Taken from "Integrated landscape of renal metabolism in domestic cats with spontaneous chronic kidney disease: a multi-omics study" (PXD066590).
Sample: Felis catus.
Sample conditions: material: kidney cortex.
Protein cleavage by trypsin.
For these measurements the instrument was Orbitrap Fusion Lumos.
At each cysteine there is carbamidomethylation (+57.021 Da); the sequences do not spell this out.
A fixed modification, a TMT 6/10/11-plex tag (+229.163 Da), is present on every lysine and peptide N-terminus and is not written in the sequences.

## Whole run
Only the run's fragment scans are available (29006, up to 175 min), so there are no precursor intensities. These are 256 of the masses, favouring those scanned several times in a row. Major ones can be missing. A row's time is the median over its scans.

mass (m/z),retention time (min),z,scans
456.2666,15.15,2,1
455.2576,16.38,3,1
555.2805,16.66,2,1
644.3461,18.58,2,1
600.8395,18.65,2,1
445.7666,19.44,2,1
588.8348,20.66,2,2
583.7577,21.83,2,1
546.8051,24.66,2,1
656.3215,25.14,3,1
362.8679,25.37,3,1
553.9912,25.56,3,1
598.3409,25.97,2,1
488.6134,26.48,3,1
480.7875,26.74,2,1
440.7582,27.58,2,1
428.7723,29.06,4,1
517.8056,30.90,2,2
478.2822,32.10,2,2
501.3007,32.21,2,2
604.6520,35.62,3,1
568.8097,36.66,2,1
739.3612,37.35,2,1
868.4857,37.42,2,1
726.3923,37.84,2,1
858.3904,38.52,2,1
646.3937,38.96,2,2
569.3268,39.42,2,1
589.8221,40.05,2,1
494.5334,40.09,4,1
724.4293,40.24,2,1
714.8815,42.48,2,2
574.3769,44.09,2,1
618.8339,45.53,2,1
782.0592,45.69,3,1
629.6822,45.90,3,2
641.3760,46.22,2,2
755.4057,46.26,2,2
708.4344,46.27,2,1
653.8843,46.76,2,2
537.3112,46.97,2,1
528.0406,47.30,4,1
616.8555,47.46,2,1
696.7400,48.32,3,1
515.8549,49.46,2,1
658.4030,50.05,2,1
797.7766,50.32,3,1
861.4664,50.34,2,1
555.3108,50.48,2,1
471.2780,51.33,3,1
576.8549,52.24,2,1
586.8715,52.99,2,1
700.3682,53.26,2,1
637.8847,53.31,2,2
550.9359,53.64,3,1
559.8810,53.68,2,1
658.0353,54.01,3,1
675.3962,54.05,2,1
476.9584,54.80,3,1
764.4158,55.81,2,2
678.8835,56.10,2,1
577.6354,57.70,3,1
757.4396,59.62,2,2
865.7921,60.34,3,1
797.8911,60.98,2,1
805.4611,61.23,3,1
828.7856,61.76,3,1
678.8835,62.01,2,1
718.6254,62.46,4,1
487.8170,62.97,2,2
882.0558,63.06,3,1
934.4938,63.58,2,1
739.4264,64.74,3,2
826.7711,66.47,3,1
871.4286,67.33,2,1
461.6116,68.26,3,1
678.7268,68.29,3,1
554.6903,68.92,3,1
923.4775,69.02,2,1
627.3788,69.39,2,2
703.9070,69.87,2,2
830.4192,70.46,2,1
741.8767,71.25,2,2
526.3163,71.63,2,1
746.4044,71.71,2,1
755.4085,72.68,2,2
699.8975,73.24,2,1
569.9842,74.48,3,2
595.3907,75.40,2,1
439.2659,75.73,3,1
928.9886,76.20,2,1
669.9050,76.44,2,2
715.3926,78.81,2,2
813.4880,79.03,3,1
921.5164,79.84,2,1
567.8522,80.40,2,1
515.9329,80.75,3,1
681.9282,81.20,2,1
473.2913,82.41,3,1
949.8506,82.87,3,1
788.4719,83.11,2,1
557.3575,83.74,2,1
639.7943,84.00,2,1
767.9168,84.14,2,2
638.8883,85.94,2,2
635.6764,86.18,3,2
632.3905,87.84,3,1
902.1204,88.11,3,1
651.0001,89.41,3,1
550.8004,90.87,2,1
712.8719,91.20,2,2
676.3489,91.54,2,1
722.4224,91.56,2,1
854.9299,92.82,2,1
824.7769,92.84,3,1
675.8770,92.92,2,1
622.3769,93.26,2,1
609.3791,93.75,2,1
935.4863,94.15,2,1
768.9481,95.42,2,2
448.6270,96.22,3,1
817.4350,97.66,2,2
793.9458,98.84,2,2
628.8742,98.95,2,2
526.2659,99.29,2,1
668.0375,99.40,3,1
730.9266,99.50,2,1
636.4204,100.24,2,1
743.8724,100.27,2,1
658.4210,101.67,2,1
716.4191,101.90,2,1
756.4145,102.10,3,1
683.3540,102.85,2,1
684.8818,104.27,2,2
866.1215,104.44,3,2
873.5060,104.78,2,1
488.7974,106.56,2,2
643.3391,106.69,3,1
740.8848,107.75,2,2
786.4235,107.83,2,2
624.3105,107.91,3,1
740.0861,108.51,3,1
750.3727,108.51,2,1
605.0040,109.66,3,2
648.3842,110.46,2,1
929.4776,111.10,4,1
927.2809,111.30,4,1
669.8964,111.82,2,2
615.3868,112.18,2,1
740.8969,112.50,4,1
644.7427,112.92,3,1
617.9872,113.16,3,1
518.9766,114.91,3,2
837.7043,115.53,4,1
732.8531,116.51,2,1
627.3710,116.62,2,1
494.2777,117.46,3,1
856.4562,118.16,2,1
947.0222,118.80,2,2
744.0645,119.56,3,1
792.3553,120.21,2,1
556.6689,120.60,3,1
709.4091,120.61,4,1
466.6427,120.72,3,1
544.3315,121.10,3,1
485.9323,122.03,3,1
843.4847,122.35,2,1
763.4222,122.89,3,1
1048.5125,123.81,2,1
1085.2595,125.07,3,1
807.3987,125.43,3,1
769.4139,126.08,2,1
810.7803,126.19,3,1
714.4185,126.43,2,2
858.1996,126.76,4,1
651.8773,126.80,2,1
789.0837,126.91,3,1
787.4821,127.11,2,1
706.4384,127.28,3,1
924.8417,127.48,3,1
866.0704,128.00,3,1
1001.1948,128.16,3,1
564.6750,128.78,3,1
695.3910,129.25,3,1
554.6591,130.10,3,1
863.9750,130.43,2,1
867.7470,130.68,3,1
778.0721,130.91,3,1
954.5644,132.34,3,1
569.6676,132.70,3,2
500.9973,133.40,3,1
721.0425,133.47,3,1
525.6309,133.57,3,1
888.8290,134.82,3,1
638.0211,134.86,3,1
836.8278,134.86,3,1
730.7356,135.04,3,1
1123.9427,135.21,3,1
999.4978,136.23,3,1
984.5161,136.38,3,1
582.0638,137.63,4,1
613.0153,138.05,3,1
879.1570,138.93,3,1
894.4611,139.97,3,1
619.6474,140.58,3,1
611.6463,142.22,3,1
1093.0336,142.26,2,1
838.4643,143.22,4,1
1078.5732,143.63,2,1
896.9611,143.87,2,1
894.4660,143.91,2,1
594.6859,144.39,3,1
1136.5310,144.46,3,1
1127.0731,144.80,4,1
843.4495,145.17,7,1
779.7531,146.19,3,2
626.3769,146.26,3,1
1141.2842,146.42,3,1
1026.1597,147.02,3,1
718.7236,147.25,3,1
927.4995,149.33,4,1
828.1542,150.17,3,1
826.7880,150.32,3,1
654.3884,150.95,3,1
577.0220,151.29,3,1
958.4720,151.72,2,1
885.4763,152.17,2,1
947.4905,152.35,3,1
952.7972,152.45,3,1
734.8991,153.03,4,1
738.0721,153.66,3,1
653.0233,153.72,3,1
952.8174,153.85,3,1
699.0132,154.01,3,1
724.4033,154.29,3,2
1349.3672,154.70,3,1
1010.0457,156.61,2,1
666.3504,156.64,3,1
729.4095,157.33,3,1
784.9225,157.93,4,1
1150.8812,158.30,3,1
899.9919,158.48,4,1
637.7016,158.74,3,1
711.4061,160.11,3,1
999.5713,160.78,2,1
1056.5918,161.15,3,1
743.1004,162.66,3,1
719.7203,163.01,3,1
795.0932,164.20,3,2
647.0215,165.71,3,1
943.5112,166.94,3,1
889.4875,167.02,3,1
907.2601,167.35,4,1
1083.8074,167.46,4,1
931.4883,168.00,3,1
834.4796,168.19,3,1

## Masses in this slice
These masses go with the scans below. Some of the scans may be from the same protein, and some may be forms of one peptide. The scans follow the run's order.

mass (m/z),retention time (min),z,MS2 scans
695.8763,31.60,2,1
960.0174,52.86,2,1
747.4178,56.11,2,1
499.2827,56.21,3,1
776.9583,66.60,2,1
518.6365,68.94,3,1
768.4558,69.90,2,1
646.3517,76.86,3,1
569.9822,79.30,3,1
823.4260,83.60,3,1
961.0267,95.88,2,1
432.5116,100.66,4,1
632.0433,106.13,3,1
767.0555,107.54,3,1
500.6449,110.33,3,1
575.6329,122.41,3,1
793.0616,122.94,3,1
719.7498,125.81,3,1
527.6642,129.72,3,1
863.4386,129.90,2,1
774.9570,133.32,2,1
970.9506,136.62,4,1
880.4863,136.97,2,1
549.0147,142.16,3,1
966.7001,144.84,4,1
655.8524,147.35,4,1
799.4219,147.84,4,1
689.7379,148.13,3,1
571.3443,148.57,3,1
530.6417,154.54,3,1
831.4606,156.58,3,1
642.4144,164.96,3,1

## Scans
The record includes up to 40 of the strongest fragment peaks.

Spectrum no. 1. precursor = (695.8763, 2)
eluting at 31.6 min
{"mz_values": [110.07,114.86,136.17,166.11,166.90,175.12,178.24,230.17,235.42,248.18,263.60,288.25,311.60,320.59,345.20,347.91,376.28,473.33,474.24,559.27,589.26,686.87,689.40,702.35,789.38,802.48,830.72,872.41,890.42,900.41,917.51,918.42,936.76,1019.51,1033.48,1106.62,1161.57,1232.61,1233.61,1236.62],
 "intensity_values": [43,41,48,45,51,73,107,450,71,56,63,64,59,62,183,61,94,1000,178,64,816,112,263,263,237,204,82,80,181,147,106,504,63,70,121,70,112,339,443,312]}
Interpretation: DEDISEPK
Reliability: confident, 99%
Explained peaks: 376.28 y1 | 473.33 y2 | 689.40 y4 | 802.48 y5 | 917.51 y6 | 345.20 b1 | 474.24 b2 | 589.26 b3 | 702.35 b4 | 789.38 b5 | 918.42 b6 | 900.41 b6-H2O | 890.42 a6 | 686.87 precursor-H2O 2+ | 230.17 tag ion

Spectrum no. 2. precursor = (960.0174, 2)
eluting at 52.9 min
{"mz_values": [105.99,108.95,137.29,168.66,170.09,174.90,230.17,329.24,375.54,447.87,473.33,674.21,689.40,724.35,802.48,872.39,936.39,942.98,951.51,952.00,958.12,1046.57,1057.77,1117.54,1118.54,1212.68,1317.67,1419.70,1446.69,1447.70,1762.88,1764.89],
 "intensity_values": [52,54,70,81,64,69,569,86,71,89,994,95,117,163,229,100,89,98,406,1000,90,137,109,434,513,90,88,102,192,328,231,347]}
Relative to scan 1, the neutral mass is about 528.28 Da heavier. The peaks in common include that scan's y2, y4 and y5. Moved by the same mass: that scan's b3 to 1117.54 (b7 here), b5 to 1317.67 (b9 here), b6 to 1446.69 (b10 here).
Interpretation: VWSRDEDISEPK
Reliability: confident, 99%
Explained peaks: 473.33 y2 | 689.40 y4 | 802.48 y5 | 1046.57 y7 | 329.24 b1 | 1117.54 b7 | 1317.67 b9 | 1446.69 b10 | 951.51 precursor-NH3 2+ | 230.17 tag ion | 1118.54 b7 M+1 | 1447.70 b10 M+1

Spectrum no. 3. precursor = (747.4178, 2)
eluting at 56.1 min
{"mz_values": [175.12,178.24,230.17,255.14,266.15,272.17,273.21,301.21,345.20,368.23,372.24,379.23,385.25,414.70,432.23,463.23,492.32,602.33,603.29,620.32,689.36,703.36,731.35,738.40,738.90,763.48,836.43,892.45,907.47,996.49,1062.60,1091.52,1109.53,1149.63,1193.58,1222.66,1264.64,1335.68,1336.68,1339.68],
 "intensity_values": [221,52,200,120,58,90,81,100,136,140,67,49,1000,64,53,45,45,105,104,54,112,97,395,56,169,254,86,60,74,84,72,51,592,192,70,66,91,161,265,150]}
Interpretation: DSGNQPPALLPR
Reliability: confident, 99%
Explained peaks: 175.12 y1 | 272.17 y2 | 385.25 y3 | 763.48 y7 | 1062.60 y10 | 1149.63 y11 | 345.20 b1 | 432.23 b2 | 603.29 b4 | 731.35 b5 | 996.49 b8 | 1222.66 b10 | 255.14 y2-NH3 | 368.23 y3-NH3 | 703.36 a5 | 738.40 precursor-H2O 2+ | 738.90 precursor-NH3 2+ | 266.15 internal PPA | 379.23 internal PPAL | 492.32 internal PPALL | 230.17 tag ion
Looks chimeric with: AATESFASDPIR (2+, m/z 747.39): 372.24 b2 | 602.33 b4 | 689.36 b5 | 836.43 b6 | 892.45 y8 | 907.47 b7 | 1109.53 b9 | 1193.58 y11

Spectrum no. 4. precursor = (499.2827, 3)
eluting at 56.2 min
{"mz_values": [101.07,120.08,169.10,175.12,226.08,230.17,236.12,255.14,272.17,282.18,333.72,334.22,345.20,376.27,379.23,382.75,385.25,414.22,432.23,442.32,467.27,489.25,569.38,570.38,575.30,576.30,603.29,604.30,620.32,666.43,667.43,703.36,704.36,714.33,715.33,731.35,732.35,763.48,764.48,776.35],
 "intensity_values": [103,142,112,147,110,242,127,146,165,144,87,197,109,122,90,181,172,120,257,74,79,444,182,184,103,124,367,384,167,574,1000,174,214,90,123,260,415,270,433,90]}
Interpretation: DSGNQPPALLPR selected as M+2
Reliability: confident, 99%
Explained peaks: 175.12 y1 | 272.17 y2 | 385.25 y3 | 569.38 y5 | 666.43 y6 | 333.72 y6 2+ | 763.48 y7 | 345.20 b1 | 432.23 b2 | 489.25 b3 | 603.29 b4 | 731.35 b5 | 255.14 y2-NH3 | 414.22 b2-H2O | 714.33 b5-NH3 | 575.30 a4 | 703.36 a5 | 282.18 internal PAL | 379.23 internal PPAL | 101.07 immonium Q | 230.17 tag ion | 334.22 y6 2+ M+1 | 570.38 y5 M+1 | 576.30 a4 M+1 | 604.30 b4 M+1 | 667.43 y6 M+1 | 704.36 a5 M+1 | 715.33 b5-NH3 M+1 | 732.35 b5 M+1 | 764.48 y7 M+1

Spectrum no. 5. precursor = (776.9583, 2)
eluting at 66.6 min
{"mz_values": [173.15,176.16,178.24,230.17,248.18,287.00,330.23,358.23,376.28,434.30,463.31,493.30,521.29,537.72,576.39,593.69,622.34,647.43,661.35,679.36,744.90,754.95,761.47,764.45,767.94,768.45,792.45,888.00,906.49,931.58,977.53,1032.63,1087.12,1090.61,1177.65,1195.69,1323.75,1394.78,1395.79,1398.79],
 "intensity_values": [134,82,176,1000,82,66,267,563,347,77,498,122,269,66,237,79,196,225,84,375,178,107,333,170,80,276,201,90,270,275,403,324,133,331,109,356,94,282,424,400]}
Interpretation: QYTGINAISK
Reliability: confident, 99%
Explained peaks: 376.28 y1 | 463.31 y2 | 576.39 y3 | 647.43 y4 | 761.47 y5 | 931.58 y7 | 1032.63 y8 | 1195.69 y9 | 358.23 b1 | 521.29 b2 | 622.34 b3 | 679.36 b4 | 792.45 b5 | 906.49 b6 | 977.53 b7 | 1090.61 b8 | 1177.65 b9 | 661.35 b4-H2O | 330.23 a1 | 493.30 a2 | 764.45 a5 | 768.45 precursor-NH3 2+ | 230.17 tag ion

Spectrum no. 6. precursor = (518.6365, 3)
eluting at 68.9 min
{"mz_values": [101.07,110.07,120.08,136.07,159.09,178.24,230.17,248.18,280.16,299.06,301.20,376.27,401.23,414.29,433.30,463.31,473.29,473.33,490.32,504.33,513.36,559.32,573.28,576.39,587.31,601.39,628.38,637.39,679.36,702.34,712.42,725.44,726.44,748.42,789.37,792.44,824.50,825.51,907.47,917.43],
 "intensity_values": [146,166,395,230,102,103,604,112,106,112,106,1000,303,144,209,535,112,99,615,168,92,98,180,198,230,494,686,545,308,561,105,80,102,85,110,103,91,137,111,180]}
Against scan 5, this peptide measures about 0.99 Da heavier. The peaks in common include scan 5's b4, b5, y1, y2 and y3. Shifted by that mass: that scan's b6 to 907.47.
Interpretation: QYTGIN(+0.98)AISK
Reliability: confident, 99%
Explained peaks: 376.27 y1 | 463.31 y2 | 576.39 y3 | 679.36 b4 | 792.44 b5 | 907.47 b6 | 101.07 immonium Q | 136.07 immonium Y | 230.17 tag ion

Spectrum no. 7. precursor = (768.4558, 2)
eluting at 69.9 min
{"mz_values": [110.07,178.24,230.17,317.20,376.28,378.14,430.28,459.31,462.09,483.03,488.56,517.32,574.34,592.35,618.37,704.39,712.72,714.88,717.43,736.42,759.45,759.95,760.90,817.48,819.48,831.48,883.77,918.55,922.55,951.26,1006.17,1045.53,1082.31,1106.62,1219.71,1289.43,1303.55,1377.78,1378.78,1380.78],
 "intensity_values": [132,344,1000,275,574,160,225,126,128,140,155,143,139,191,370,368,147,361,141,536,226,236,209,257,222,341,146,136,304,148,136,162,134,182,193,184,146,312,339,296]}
Interpretation: SISTVNLSEK
Reliability: confident, 99%
Explained peaks: 376.28 y1 | 592.35 y3 | 819.48 y5 | 918.55 y6 | 1106.62 y8 | 1219.71 y9 | 317.20 b1 | 430.28 b2 | 517.32 b3 | 618.37 b4 | 717.43 b5 | 831.48 b6 | 574.34 y3-H2O | 759.45 precursor-H2O 2+ | 759.95 precursor-NH3 2+ | 230.17 tag ion

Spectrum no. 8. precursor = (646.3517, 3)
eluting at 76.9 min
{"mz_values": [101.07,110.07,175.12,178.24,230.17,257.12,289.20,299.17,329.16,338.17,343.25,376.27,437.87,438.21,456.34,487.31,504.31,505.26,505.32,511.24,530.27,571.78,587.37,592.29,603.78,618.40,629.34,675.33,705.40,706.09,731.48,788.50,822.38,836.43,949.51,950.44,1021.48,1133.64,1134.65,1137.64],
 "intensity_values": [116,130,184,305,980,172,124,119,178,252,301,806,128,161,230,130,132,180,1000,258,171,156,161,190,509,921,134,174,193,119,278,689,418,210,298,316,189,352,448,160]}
Interpretation: AGM(+15.99)STEQAQGLLEK
Reliability: confident, 99%
Explained peaks: 376.27 y1 | 505.32 y2 | 618.40 y3 | 731.48 y4 | 788.50 y5 | 505.26 b3 | 592.29 b4 | 822.38 b6 | 950.44 b7 | 1021.48 b8 | 487.31 y2-H2O | 629.34 b5-CH4SO | 675.33 b5-H2O | 257.12 internal AQG | 299.17 internal QGL | 101.07 immonium Q | 230.17 tag ion

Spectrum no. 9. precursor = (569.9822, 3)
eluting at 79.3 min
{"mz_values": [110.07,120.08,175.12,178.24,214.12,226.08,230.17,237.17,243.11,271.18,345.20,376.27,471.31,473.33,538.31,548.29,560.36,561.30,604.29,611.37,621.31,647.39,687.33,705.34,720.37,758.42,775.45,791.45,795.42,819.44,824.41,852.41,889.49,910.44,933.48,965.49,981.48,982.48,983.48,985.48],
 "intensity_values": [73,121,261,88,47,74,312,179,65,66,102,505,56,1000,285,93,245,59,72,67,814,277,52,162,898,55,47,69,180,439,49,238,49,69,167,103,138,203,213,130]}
Interpretation: FEDVVNQSSPK
Reliability: confident, 99%
Explained peaks: 376.27 y1 | 473.33 y2 | 237.17 y2 2+ | 560.36 y3 | 647.39 y4 | 775.45 y5 | 889.49 y6 | 621.31 b3 | 720.37 b4 | 819.44 b5 | 933.48 b6 | 758.42 y5-NH3 | 791.45 a5 | 214.12 internal VN | 243.11 internal NQ | 120.08 immonium F | 230.17 tag ion

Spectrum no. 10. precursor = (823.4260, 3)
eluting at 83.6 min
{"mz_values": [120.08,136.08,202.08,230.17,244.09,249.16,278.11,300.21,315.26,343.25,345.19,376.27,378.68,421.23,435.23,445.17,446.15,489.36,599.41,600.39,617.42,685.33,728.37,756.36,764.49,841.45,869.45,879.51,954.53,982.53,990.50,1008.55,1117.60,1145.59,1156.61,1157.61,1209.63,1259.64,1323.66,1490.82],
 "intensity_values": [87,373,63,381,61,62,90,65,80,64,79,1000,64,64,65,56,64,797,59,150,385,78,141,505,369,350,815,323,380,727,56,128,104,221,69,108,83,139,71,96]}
Interpretation: none found

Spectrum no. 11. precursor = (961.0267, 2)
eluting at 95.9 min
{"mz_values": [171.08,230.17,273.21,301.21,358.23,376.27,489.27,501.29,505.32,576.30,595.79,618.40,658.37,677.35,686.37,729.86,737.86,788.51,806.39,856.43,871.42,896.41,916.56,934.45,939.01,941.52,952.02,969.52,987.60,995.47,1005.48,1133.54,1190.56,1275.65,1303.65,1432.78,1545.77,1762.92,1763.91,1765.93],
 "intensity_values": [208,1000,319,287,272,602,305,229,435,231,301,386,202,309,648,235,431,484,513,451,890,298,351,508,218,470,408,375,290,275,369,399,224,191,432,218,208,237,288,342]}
Relative to scan 8, the neutral mass is about 15.99 Da lighter. Recurring here: scan 8's y1, y2, y3 and y5. Shifted by that mass: scan 8's b3 to 489.27, b4 to 576.30, b6 to 806.39, b7 to 934.45, b8 to 1005.48.
Interpretation: AGMSTEQAQGLLEK
Reliability: confident, 99%
Explained peaks: 376.27 y1 | 505.32 y2 | 618.40 y3 | 788.51 y5 | 916.56 y6 | 987.60 y7 | 1432.78 y11 | 301.21 b1 | 358.23 b2 | 489.27 b3 | 576.30 b4 | 677.35 b5 | 806.39 b6 | 934.45 b7 | 1005.48 b8 | 1133.54 b9 | 1190.56 b10 | 1303.65 b11 | 1545.77 b13 | 273.21 a1 | 1275.65 a11 | 952.02 precursor-H2O 2+ | 230.17 tag ion

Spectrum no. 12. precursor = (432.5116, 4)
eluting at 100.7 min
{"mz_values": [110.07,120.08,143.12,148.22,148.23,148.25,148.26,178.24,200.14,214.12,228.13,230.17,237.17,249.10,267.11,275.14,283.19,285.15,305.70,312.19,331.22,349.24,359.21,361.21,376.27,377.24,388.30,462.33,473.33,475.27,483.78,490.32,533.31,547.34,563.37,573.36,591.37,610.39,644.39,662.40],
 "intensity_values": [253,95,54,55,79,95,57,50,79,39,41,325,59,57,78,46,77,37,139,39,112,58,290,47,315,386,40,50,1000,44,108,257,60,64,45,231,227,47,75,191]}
Interpretation: FLTAVNLEHPK
Reliability: confident, 99%
Explained peaks: 376.27 y1 | 473.33 y2 | 237.17 y2 2+ | 610.39 y3 | 305.70 y3 2+ | 483.78 y6 2+ | 533.31 y7 2+ | 377.24 b1 | 490.32 b2 | 591.37 b3 | 662.40 b4 | 361.21 y4-H2O 2+ | 475.27 y6-NH3 2+ | 573.36 b3-H2O | 644.39 b4-H2O | 349.24 a1 | 462.33 a2 | 563.37 a3 | 200.14 internal NL-CO | 214.12 internal VN | 228.13 internal NL | 249.10 internal EH-H2O | 267.11 internal EH | 285.15 internal AVN | 110.07 immonium H | 120.08 immonium F | 230.17 tag ion

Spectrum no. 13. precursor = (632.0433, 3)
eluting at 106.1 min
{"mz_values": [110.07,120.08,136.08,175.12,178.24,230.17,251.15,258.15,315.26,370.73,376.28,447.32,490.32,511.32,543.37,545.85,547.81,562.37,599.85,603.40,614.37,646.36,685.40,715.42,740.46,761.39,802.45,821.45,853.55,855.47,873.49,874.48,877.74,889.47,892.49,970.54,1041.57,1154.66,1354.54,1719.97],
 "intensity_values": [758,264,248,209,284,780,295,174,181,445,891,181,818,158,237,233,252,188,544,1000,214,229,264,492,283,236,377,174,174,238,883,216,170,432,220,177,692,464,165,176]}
Interpretation: SLLGDSAPALHLNK
Reliability: confident, 99%
Explained peaks: 376.28 y1 | 490.32 y2 | 603.40 y3 | 740.46 y4 | 370.73 y4 2+ | 853.55 y5 | 511.32 y7 2+ | 543.37 b3 | 715.42 b5 | 802.45 b6 | 873.49 b7 | 970.54 b8 | 1041.57 b9 | 1154.66 b10 | 646.36 b11 2+ | 855.47 b7-H2O | 251.15 internal LH | 110.07 immonium H | 230.17 tag ion

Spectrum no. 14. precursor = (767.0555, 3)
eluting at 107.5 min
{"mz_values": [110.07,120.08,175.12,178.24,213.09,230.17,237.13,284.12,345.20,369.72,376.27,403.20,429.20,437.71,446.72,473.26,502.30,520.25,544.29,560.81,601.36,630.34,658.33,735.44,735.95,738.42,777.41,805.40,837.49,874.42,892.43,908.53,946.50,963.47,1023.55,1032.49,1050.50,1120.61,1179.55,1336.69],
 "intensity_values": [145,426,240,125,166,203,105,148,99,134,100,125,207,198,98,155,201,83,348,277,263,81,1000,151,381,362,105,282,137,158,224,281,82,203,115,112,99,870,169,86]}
Interpretation: DAGANFSASEPDAVHVVLDR
Reliability: confident, 99%
Explained peaks: 175.12 y1 | 502.30 y4 | 601.36 y5 | 738.42 y6 | 369.72 y6 2+ | 837.49 y7 | 908.53 y8 | 1023.55 y9 | 1120.61 y10 | 560.81 y10 2+ | 1336.69 y12 | 345.20 b1 | 473.26 b3 | 544.29 b4 | 658.33 b5 | 805.40 b6 | 892.43 b7 | 963.47 b8 | 1050.50 b9 | 1179.55 b10 | 874.42 b7-H2O | 1032.49 b9-H2O | 630.34 a5 | 777.41 a6 | 213.09 internal PD | 237.13 internal VH | 284.12 internal PDA | 520.25 internal PDAVH | 110.07 immonium H | 120.08 immonium F | 230.17 tag ion

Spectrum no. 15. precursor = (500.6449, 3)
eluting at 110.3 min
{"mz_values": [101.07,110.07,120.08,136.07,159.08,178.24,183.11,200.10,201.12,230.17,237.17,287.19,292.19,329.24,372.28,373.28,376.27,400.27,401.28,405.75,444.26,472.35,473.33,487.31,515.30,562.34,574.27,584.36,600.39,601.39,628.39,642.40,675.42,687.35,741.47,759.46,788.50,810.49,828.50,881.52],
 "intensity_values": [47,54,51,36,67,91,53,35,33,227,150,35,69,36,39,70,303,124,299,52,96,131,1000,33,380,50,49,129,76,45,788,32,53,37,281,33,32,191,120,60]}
Interpretation: VDALLSAQPK
Reliability: confident, 99%
Explained peaks: 376.27 y1 | 473.33 y2 | 237.17 y2 2+ | 601.39 y3 | 759.46 y5 | 329.24 b1 | 444.26 b2 | 515.30 b3 | 628.39 b4 | 741.47 b5 | 828.50 b6 | 584.36 y3-NH3 | 810.49 b6-H2O | 881.52 b7-H2O | 487.31 a3 | 600.39 a4 | 159.08 internal SA | 183.11 internal LS-H2O | 200.10 internal AQ | 201.12 internal LS | 101.07 immonium Q | 230.17 tag ion

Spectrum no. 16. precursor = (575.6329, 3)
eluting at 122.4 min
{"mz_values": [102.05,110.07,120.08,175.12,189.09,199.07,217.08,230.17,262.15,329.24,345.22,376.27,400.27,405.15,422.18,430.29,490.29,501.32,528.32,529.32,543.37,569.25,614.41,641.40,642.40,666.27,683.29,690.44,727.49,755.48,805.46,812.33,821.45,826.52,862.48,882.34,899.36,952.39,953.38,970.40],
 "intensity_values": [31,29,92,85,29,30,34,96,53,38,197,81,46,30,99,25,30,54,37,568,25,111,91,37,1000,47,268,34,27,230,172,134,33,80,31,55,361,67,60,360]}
Interpretation: GLELIASENFCSR
Reliability: confident, 99%
Explained peaks: 175.12 y1 | 262.15 y2 | 422.18 y3 | 569.25 y4 | 683.29 y5 | 812.33 y6 | 899.36 y7 | 970.40 y8 | 400.27 b2 | 529.32 b3 | 642.40 b4 | 755.48 b5 | 826.52 b6 | 405.15 y3-NH3 | 666.27 y5-NH3 | 882.34 y7-NH3 | 952.39 y8-H2O | 953.38 y8-NH3 | 501.32 a3 | 614.41 a4 | 727.49 a5 | 189.09 internal SE-CO | 199.07 internal SE-H2O | 217.08 internal SE | 102.05 immonium E | 120.08 immonium F | 230.17 tag ion

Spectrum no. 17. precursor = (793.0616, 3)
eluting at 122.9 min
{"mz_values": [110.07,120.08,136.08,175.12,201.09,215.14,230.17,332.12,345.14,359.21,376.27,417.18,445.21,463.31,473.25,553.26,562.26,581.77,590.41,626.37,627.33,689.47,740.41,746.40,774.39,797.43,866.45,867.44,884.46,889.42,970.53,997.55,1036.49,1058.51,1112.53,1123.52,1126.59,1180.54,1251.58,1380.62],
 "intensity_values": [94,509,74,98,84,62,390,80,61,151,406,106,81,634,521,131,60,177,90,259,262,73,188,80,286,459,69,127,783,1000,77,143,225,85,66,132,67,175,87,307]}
Interpretation: ENPGFDFSGAEISGNYSK
Reliability: confident, 99%
Explained peaks: 376.27 y1 | 463.31 y2 | 626.37 y3 | 740.41 y4 | 797.43 y5 | 884.46 y6 | 997.55 y7 | 1126.59 y8 | 359.21 b1 | 473.25 b2 | 627.33 b4 | 774.39 b5 | 889.42 b6 | 1036.49 b7 | 1123.52 b8 | 1180.54 b9 | 1251.58 b10 | 1380.62 b11 | 866.45 y6-H2O | 867.44 y6-NH3 | 746.40 a5 | 201.09 internal AE | 345.14 internal SGAE | 417.18 internal PGFD | 120.08 immonium F | 136.08 immonium Y | 230.17 tag ion

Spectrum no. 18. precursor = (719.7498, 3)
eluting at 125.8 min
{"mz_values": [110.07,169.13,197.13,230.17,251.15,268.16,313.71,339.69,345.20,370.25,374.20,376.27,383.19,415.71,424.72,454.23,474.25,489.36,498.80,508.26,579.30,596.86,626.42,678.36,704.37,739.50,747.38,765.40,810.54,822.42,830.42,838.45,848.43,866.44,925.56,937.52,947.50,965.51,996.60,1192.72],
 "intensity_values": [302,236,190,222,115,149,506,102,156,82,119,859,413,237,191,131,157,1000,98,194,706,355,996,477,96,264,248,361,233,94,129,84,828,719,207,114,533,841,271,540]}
Interpretation: DYAVSTVPVADALHLK
Reliability: confident, 99%
Explained peaks: 376.27 y1 | 489.36 y2 | 626.42 y3 | 313.71 y3 2+ | 739.50 y4 | 370.25 y4 2+ | 810.54 y5 | 925.56 y6 | 996.60 y7 | 498.80 y7 2+ | 1192.72 y9 | 596.86 y9 2+ | 345.20 b1 | 508.26 b2 | 579.30 b3 | 678.36 b4 | 765.40 b5 | 866.44 b6 | 965.51 b7 | 747.38 b5-H2O | 848.43 b6-H2O | 947.50 b7-H2O | 838.45 a6 | 937.52 a7 | 169.13 internal VP-CO | 197.13 internal VP | 251.15 internal LH | 268.16 internal PVA | 383.19 internal PVAD | 454.23 internal PVADA | 110.07 immonium H | 230.17 tag ion

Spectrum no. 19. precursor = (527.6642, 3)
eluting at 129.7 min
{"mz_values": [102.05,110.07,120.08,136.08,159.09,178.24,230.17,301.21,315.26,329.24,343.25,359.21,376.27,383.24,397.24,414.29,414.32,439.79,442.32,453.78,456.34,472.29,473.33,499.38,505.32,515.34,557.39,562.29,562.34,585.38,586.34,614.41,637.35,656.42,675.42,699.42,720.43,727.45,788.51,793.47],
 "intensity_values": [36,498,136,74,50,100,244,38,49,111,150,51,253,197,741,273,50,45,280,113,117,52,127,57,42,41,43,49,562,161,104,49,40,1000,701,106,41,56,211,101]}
Interpretation: ELLAHLLGEK
Reliability: confident, 99%
Explained peaks: 376.27 y1 | 505.32 y2 | 562.34 y3 | 675.42 y4 | 788.51 y5 | 359.21 b1 | 472.29 b2 | 585.38 b3 | 656.42 b4 | 793.47 b5 | 397.24 b5 2+ | 453.78 b6 2+ | 557.39 a3 | 102.05 immonium E | 110.07 immonium H | 230.17 tag ion

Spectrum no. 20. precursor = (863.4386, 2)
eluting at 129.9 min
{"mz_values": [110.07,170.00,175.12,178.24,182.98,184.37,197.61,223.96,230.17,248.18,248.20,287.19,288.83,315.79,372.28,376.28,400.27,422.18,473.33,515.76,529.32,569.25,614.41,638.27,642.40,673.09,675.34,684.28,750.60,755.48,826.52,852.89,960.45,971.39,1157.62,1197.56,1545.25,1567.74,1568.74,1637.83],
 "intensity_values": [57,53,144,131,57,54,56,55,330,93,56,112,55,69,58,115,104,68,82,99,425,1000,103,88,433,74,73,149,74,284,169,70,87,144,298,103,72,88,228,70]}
Against scan 16, the neutral mass is about 0.99 Da heavier. Shared peaks include scan 16's b2, b3, b4, b5, b6, y1, y3 and y4. Moved by the same mass: that scan's y5 to 684.28, y8 to 971.39.
Interpretation: GLELIASEN(+0.98)FCSR
Reliability: confident, 99%
Explained peaks: 175.12 y1 | 422.18 y3 | 569.25 y4 | 684.28 y5 | 971.39 y8 | 1197.56 y10 | 287.19 b1 | 400.27 b2 | 529.32 b3 | 642.40 b4 | 755.48 b5 | 826.52 b6 | 1157.62 b9 | 372.28 a2 | 614.41 a4 | 230.17 tag ion

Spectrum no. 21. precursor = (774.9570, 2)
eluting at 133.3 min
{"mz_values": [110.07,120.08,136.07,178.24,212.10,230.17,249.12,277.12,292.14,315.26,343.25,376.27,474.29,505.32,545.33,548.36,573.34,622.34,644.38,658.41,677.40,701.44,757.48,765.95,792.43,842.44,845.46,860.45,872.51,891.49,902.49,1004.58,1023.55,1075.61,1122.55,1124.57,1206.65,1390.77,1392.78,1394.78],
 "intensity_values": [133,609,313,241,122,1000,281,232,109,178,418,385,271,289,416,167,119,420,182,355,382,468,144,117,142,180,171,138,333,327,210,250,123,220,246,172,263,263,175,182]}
Interpretation: LMAIVDEATK
Reliability: confident, 99%
Explained peaks: 376.27 y1 | 548.36 y3 | 677.40 y4 | 792.43 y5 | 891.49 y6 | 1004.58 y7 | 1075.61 y8 | 1206.65 y9 | 343.25 b1 | 474.29 b2 | 545.33 b3 | 658.41 b4 | 757.48 b5 | 872.51 b6 | 315.26 a1 | 765.95 precursor-H2O 2+ | 230.17 tag ion

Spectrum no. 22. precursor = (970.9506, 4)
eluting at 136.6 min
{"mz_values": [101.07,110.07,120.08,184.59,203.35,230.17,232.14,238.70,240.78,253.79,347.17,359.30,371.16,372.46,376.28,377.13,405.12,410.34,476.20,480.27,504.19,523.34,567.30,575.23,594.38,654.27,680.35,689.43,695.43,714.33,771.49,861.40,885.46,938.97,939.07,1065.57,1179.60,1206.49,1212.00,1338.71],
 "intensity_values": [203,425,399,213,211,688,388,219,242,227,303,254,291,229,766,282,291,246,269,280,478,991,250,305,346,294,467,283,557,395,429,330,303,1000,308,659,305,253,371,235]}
Interpretation: YSSM(+15.99)FDDDTVTEYIYHCNVQTPSGETAFK selected as M+1
Reliability: fairly confident, 90%
Explained peaks: 376.28 y1 | 523.34 y2 | 594.38 y3 | 695.43 y4 | 1065.57 y8 | 480.27 b2 | 567.30 b3 | 714.33 b4 | 861.40 b5 | 1206.49 b8 | 371.16 internal PSGE | 101.07 immonium Q | 110.07 immonium H | 120.08 immonium F | 230.17 tag ion

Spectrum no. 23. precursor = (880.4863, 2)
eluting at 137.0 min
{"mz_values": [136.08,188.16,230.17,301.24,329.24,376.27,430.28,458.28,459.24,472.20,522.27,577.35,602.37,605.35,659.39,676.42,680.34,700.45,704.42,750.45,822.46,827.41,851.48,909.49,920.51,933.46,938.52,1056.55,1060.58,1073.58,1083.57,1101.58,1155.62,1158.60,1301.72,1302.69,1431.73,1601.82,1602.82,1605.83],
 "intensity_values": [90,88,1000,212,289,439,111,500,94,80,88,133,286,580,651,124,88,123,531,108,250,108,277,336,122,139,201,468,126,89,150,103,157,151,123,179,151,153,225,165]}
Interpretation: VEFVFSYGPEK
Reliability: confident, 99%
Explained peaks: 376.27 y1 | 602.37 y3 | 659.39 y4 | 822.46 y5 | 909.49 y6 | 1056.55 y7 | 1155.62 y8 | 1302.69 y9 | 1431.73 y10 | 329.24 b1 | 458.28 b2 | 605.35 b3 | 704.42 b4 | 851.48 b5 | 938.52 b6 | 1101.58 b7 | 1158.60 b8 | 920.51 b6-H2O | 1083.57 b7-H2O | 301.24 a1 | 430.28 a2 | 577.35 a3 | 676.42 a4 | 1073.58 a7 | 136.08 immonium Y | 230.17 tag ion

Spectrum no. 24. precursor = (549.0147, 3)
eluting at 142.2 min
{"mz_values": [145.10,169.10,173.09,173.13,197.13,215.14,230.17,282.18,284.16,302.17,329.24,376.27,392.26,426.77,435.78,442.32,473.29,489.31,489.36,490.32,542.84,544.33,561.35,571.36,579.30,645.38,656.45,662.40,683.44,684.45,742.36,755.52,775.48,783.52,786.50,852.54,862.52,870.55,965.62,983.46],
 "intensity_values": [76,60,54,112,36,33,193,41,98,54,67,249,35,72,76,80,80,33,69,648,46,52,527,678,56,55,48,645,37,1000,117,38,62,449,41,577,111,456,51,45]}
Interpretation: VLELVSITANK
Reliability: confident, 99%
Explained peaks: 376.27 y1 | 490.32 y2 | 561.35 y3 | 662.40 y4 | 775.48 y5 | 862.52 y6 | 329.24 b1 | 442.32 b2 | 571.36 b3 | 684.45 b4 | 783.52 b5 | 870.55 b6 | 473.29 y2-NH3 | 544.33 y3-NH3 | 645.38 y4-NH3 | 852.54 b6-H2O | 965.62 b7-H2O | 656.45 a4 | 755.52 a5 | 145.10 internal TA-CO | 173.09 internal TA | 197.13 internal IT-H2O | 215.14 internal IT | 284.16 internal SIT-H2O | 302.17 internal SIT | 230.17 tag ion

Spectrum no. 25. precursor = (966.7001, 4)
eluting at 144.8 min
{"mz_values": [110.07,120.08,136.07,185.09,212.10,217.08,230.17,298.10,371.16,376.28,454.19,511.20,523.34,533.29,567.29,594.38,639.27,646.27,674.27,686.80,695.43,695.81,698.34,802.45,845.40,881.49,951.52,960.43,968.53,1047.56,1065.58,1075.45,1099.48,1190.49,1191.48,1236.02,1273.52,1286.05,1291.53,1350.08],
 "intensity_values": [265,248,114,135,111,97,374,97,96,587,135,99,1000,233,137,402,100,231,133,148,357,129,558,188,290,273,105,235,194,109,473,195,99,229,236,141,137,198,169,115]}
Interpretation: YSSMFDDDTVTEYIYHCNVQTPSGETAFK
Reliability: confident, 99%
Explained peaks: 376.28 y1 | 523.34 y2 | 594.38 y3 | 695.43 y4 | 881.49 y6 | 968.53 y7 | 1065.58 y8 | 533.29 y8 2+ | 567.29 b3 | 698.34 b4 | 845.40 b5 | 960.43 b6 | 1075.45 b7 | 1190.49 b8 | 1291.53 b9 | 1236.02 b18 2+ | 1047.56 y8-H2O | 1273.52 b9-H2O | 185.09 internal PS | 217.08 internal DT | 298.10 internal HC | 371.16 internal PSGE | 511.20 internal HCNV | 110.07 immonium H | 120.08 immonium F | 136.07 immonium Y | 230.17 tag ion

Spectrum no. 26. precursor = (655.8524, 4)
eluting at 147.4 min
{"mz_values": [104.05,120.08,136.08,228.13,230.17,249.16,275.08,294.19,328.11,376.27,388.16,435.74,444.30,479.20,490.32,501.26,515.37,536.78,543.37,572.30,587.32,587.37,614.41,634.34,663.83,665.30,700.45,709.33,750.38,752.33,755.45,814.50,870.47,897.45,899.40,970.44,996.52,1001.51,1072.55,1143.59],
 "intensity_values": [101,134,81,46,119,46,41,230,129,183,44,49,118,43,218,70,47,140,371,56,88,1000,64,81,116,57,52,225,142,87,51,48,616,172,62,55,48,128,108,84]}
Interpretation: LTVPDDMAANCIYLNIPNK
Reliability: confident, 99%
Explained peaks: 376.27 y1 | 490.32 y2 | 587.37 y3 | 294.19 y3 2+ | 700.45 y4 | 814.50 y5 | 444.30 b2 | 543.37 b3 | 755.45 b5 | 870.47 b6 | 1001.51 b7 | 1072.55 b8 | 1143.59 b9 | 515.37 a3 | 228.13 internal LN | 275.08 internal NC | 328.11 internal PDD | 388.16 internal NCI | 104.05 immonium M | 136.08 immonium Y | 230.17 tag ion

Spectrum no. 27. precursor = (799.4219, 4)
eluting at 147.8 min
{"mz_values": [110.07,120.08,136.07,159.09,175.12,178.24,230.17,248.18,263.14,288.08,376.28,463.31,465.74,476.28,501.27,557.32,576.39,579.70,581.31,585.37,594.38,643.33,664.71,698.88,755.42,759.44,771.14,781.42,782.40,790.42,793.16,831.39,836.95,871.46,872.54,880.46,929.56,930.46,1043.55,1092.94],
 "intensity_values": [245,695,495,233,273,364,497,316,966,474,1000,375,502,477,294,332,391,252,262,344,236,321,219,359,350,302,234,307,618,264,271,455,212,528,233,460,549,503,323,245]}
Interpretation: QGAACNVLFVNSVDMESLTGPQAISK
Reliability: fairly confident, 90%
Explained peaks: 376.28 y1 | 463.31 y2 | 576.39 y3 | 872.54 y6 | 929.56 y7 | 557.32 b4 | 831.39 b6 | 930.46 b7 | 1043.55 b8 | 120.08 immonium F | 230.17 tag ion

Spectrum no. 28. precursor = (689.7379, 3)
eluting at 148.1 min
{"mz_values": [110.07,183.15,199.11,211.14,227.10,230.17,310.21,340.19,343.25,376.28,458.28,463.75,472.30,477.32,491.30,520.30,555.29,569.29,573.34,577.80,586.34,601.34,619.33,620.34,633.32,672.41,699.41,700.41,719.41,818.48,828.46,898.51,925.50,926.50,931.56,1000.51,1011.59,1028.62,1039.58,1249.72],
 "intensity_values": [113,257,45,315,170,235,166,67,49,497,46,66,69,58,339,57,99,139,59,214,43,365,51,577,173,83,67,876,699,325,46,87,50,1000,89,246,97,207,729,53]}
Interpretation: IEEVPELPLVVEDK
Reliability: confident, 99%
Explained peaks: 376.28 y1 | 491.30 y2 | 620.34 y3 | 719.41 y4 | 818.48 y5 | 931.56 y6 | 1028.62 y7 | 343.25 b1 | 472.30 b2 | 601.34 b3 | 700.41 b4 | 926.50 b6 | 1039.58 b7 | 1249.72 b9 | 1011.59 y7-NH3 | 573.34 a3 | 672.41 a4 | 898.51 a6 | 183.15 internal LP-CO | 199.11 internal PE-CO | 211.14 internal LP | 227.10 internal PE | 310.21 internal PLV | 340.19 internal PEL | 230.17 tag ion

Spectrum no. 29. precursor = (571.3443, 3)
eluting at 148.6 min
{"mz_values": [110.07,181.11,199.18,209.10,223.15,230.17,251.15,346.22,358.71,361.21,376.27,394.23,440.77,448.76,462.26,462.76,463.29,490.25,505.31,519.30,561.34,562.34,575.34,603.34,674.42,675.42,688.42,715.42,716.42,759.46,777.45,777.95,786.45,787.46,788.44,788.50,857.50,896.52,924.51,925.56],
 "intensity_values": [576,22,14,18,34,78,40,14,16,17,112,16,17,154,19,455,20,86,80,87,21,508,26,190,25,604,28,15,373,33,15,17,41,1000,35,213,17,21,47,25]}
Compared with scan 19, this peptide measures about 131.04 Da heavier. Shared peaks include that scan's y1, y2, y3, y4 and y5. Shifted by that mass: that scan's b1 to 490.25 (b2 here), b2 to 603.34 (b3 here), b3 to 716.42 (b4 here), b4 to 787.46 (b5 here), b5 to 924.51 (b6 here).
Interpretation: MELLAHLLGEK
Reliability: confident, 99%
Explained peaks: 376.27 y1 | 505.31 y2 | 562.34 y3 | 675.42 y4 | 788.50 y5 | 925.56 y6 | 463.29 y6 2+ | 361.21 b1 | 490.25 b2 | 603.34 b3 | 716.42 b4 | 787.46 b5 | 924.51 b6 | 462.76 b6 2+ | 519.30 b7 2+ | 462.26 a2 | 575.34 a3 | 688.42 a4 | 759.46 a5 | 896.52 a6 | 181.11 internal AH-CO | 209.10 internal AH | 223.15 internal HL-CO | 251.15 internal HL | 110.07 immonium H | 230.17 tag ion

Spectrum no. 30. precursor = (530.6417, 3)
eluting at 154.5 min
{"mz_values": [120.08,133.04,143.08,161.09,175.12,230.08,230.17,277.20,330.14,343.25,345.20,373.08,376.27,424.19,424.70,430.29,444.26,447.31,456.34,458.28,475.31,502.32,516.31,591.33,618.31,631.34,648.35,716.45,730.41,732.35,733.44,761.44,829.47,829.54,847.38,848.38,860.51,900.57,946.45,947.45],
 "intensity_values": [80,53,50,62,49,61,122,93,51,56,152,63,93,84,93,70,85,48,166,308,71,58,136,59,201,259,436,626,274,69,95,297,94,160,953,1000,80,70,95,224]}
Interpretation: DVFGIVVDEVIR
Reliability: confident, 99%
Explained peaks: 175.12 y1 | 516.31 y4 | 631.34 y5 | 730.41 y6 | 829.47 y7 | 345.20 b1 | 444.26 b2 | 591.33 b3 | 648.35 b4 | 761.44 b5 | 860.51 b6 | 733.44 a5 | 120.08 immonium F | 230.17 tag ion

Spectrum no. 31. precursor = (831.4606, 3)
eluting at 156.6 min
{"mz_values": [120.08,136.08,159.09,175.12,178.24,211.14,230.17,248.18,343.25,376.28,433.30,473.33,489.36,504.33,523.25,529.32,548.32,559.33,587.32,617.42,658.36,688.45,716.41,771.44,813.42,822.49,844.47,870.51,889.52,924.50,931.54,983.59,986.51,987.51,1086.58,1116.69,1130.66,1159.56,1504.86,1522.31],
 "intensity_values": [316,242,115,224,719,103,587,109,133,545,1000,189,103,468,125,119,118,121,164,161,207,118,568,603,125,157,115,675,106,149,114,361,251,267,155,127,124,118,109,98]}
Interpretation: DEIALVLFGTDGTENALAGK
Reliability: confident, 99%
Explained peaks: 376.28 y1 | 433.30 y2 | 504.33 y3 | 617.42 y4 | 688.45 y5 | 931.54 y7 | 587.32 b3 | 658.36 b4 | 771.44 b5 | 870.51 b6 | 983.59 b7 | 1130.66 b8 | 559.33 a3 | 120.08 immonium F | 230.17 tag ion

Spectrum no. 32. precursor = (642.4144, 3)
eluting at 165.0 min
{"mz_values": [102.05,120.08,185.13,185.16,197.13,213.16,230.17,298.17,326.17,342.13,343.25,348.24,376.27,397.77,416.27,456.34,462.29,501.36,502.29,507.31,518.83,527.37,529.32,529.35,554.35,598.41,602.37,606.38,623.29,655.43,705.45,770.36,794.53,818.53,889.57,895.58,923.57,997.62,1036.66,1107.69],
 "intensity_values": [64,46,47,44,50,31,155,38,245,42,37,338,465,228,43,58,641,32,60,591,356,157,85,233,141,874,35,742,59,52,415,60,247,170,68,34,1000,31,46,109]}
Interpretation: ILAAPVELALVVMK
Reliability: confident, 99%
Explained peaks: 376.27 y1 | 507.31 y2 | 606.38 y3 | 705.45 y4 | 818.53 y5 | 889.57 y6 | 343.25 b1 | 456.34 b2 | 527.37 b3 | 598.41 b4 | 794.53 b6 | 923.57 b7 | 1036.66 b8 | 1107.69 b9 | 895.58 a7 | 185.13 internal LA | 185.16 internal LV-CO | 197.13 internal PV | 213.16 internal LV | 326.17 internal PVE | 102.05 immonium E | 230.17 tag ion

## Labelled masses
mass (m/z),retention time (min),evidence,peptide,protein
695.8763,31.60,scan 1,DEDISEPK,GSTK1
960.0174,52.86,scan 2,VWSRDEDISEPK,GSTK1
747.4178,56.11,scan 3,DSGNQPPALLPR,GSTK1
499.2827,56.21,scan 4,DSGNQPPALLPR selected as M+2,GSTK1
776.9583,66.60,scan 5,QYTGINAISK,ACTR3
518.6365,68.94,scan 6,QYTGIN(+0.98)AISK,ACTR3
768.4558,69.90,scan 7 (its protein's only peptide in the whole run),SISTVNLSEK,BAIAP2L1 (rests on one peptide)
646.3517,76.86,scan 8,AGM(+15.99)STEQAQGLLEK,GSTK1
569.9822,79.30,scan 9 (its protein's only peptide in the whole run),FEDVVNQSSPK,TIAL1 (rests on one peptide)
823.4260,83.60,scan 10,unknown,-
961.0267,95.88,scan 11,AGMSTEQAQGLLEK,GSTK1
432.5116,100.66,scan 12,FLTAVNLEHPK,GSTK1
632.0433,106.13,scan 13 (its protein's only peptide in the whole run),SLLGDSAPALHLNK,AGFG1 (rests on one peptide)
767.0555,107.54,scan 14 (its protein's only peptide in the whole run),DAGANFSASEPDAVHVVLDR,GATD1 (rests on one peptide)
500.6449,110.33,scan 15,VDALLSAQPK,UGGT1
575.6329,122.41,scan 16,GLELIASENFCSR,SHMT2
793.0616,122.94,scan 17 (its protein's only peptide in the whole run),ENPGFDFSGAEISGNYSK,NUDCD2 (rests on one peptide)
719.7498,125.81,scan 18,DYAVSTVPVADALHLK,DDAH1
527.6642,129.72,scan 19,ELLAHLLGEK,a variant or close relative of GSTK1
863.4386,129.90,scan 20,GLELIASEN(+0.98)FCSR,SHMT2
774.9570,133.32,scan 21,LMAIVDEATK,APOA1
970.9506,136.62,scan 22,YSSM(+15.99)FDDDTVTEYIYHCNVQTPSGETAFK selected as M+1,ABHD5
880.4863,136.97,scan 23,VEFVFSYGPEK,TNS1
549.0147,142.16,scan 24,VLELVSITANK,SHMT2
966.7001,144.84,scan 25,YSSMFDDDTVTEYIYHCNVQTPSGETAFK,ABHD5
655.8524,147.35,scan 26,LTVPDDMAANCIYLNIPNK,DDAH1
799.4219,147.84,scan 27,QGAACNVLFVNSVDMESLTGPQAISK,TNS1
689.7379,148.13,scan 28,IEEVPELPLVVEDK,RPL4
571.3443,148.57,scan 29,MELLAHLLGEK,a variant or close relative of GSTK1
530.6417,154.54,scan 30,DVFGIVVDEVIR,CSAD
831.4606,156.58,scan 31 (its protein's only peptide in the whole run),DEIALVLFGTDGTENALAGK,XRCC5 (rests on one peptide)
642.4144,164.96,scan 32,ILAAPVELALVVMK,UGGT1

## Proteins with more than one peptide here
- Scans 1, 2, 3, 4, 8, 11, 12, 19 and 29: 7 peptides of DSBA-like thioredoxin domain-containing protein (GSTK1, A0ABI7Y9V5) or of its close relatives.
- Scans 15 and 32: 2 peptides of UDP-glucose glycoprotein glucosyltransferase 1 (UGGT1, A0ABI7YAP5). These scans cover residues 334-347 and 950-959 of its 1556 residues.
- Scans 16, 20 and 24: 2 peptides of Serine hydroxymethyltransferase (SHMT2, A0ABI7YGU1). These scans cover residues 398-410 and 727-737 of its 832 residues.
- Scans 18 and 26: 2 peptides of Dimethylargininase (DDAH1, A0ABI7YPM5). These scans cover residues 160-175 and 212-230 of its 374 residues.
- Scans 23 and 27: 2 peptides of Tensin 1 (TNS1, A0ABI7Y9K7). These scans cover residues 446-456 and 1761-1786 of its 1901 residues.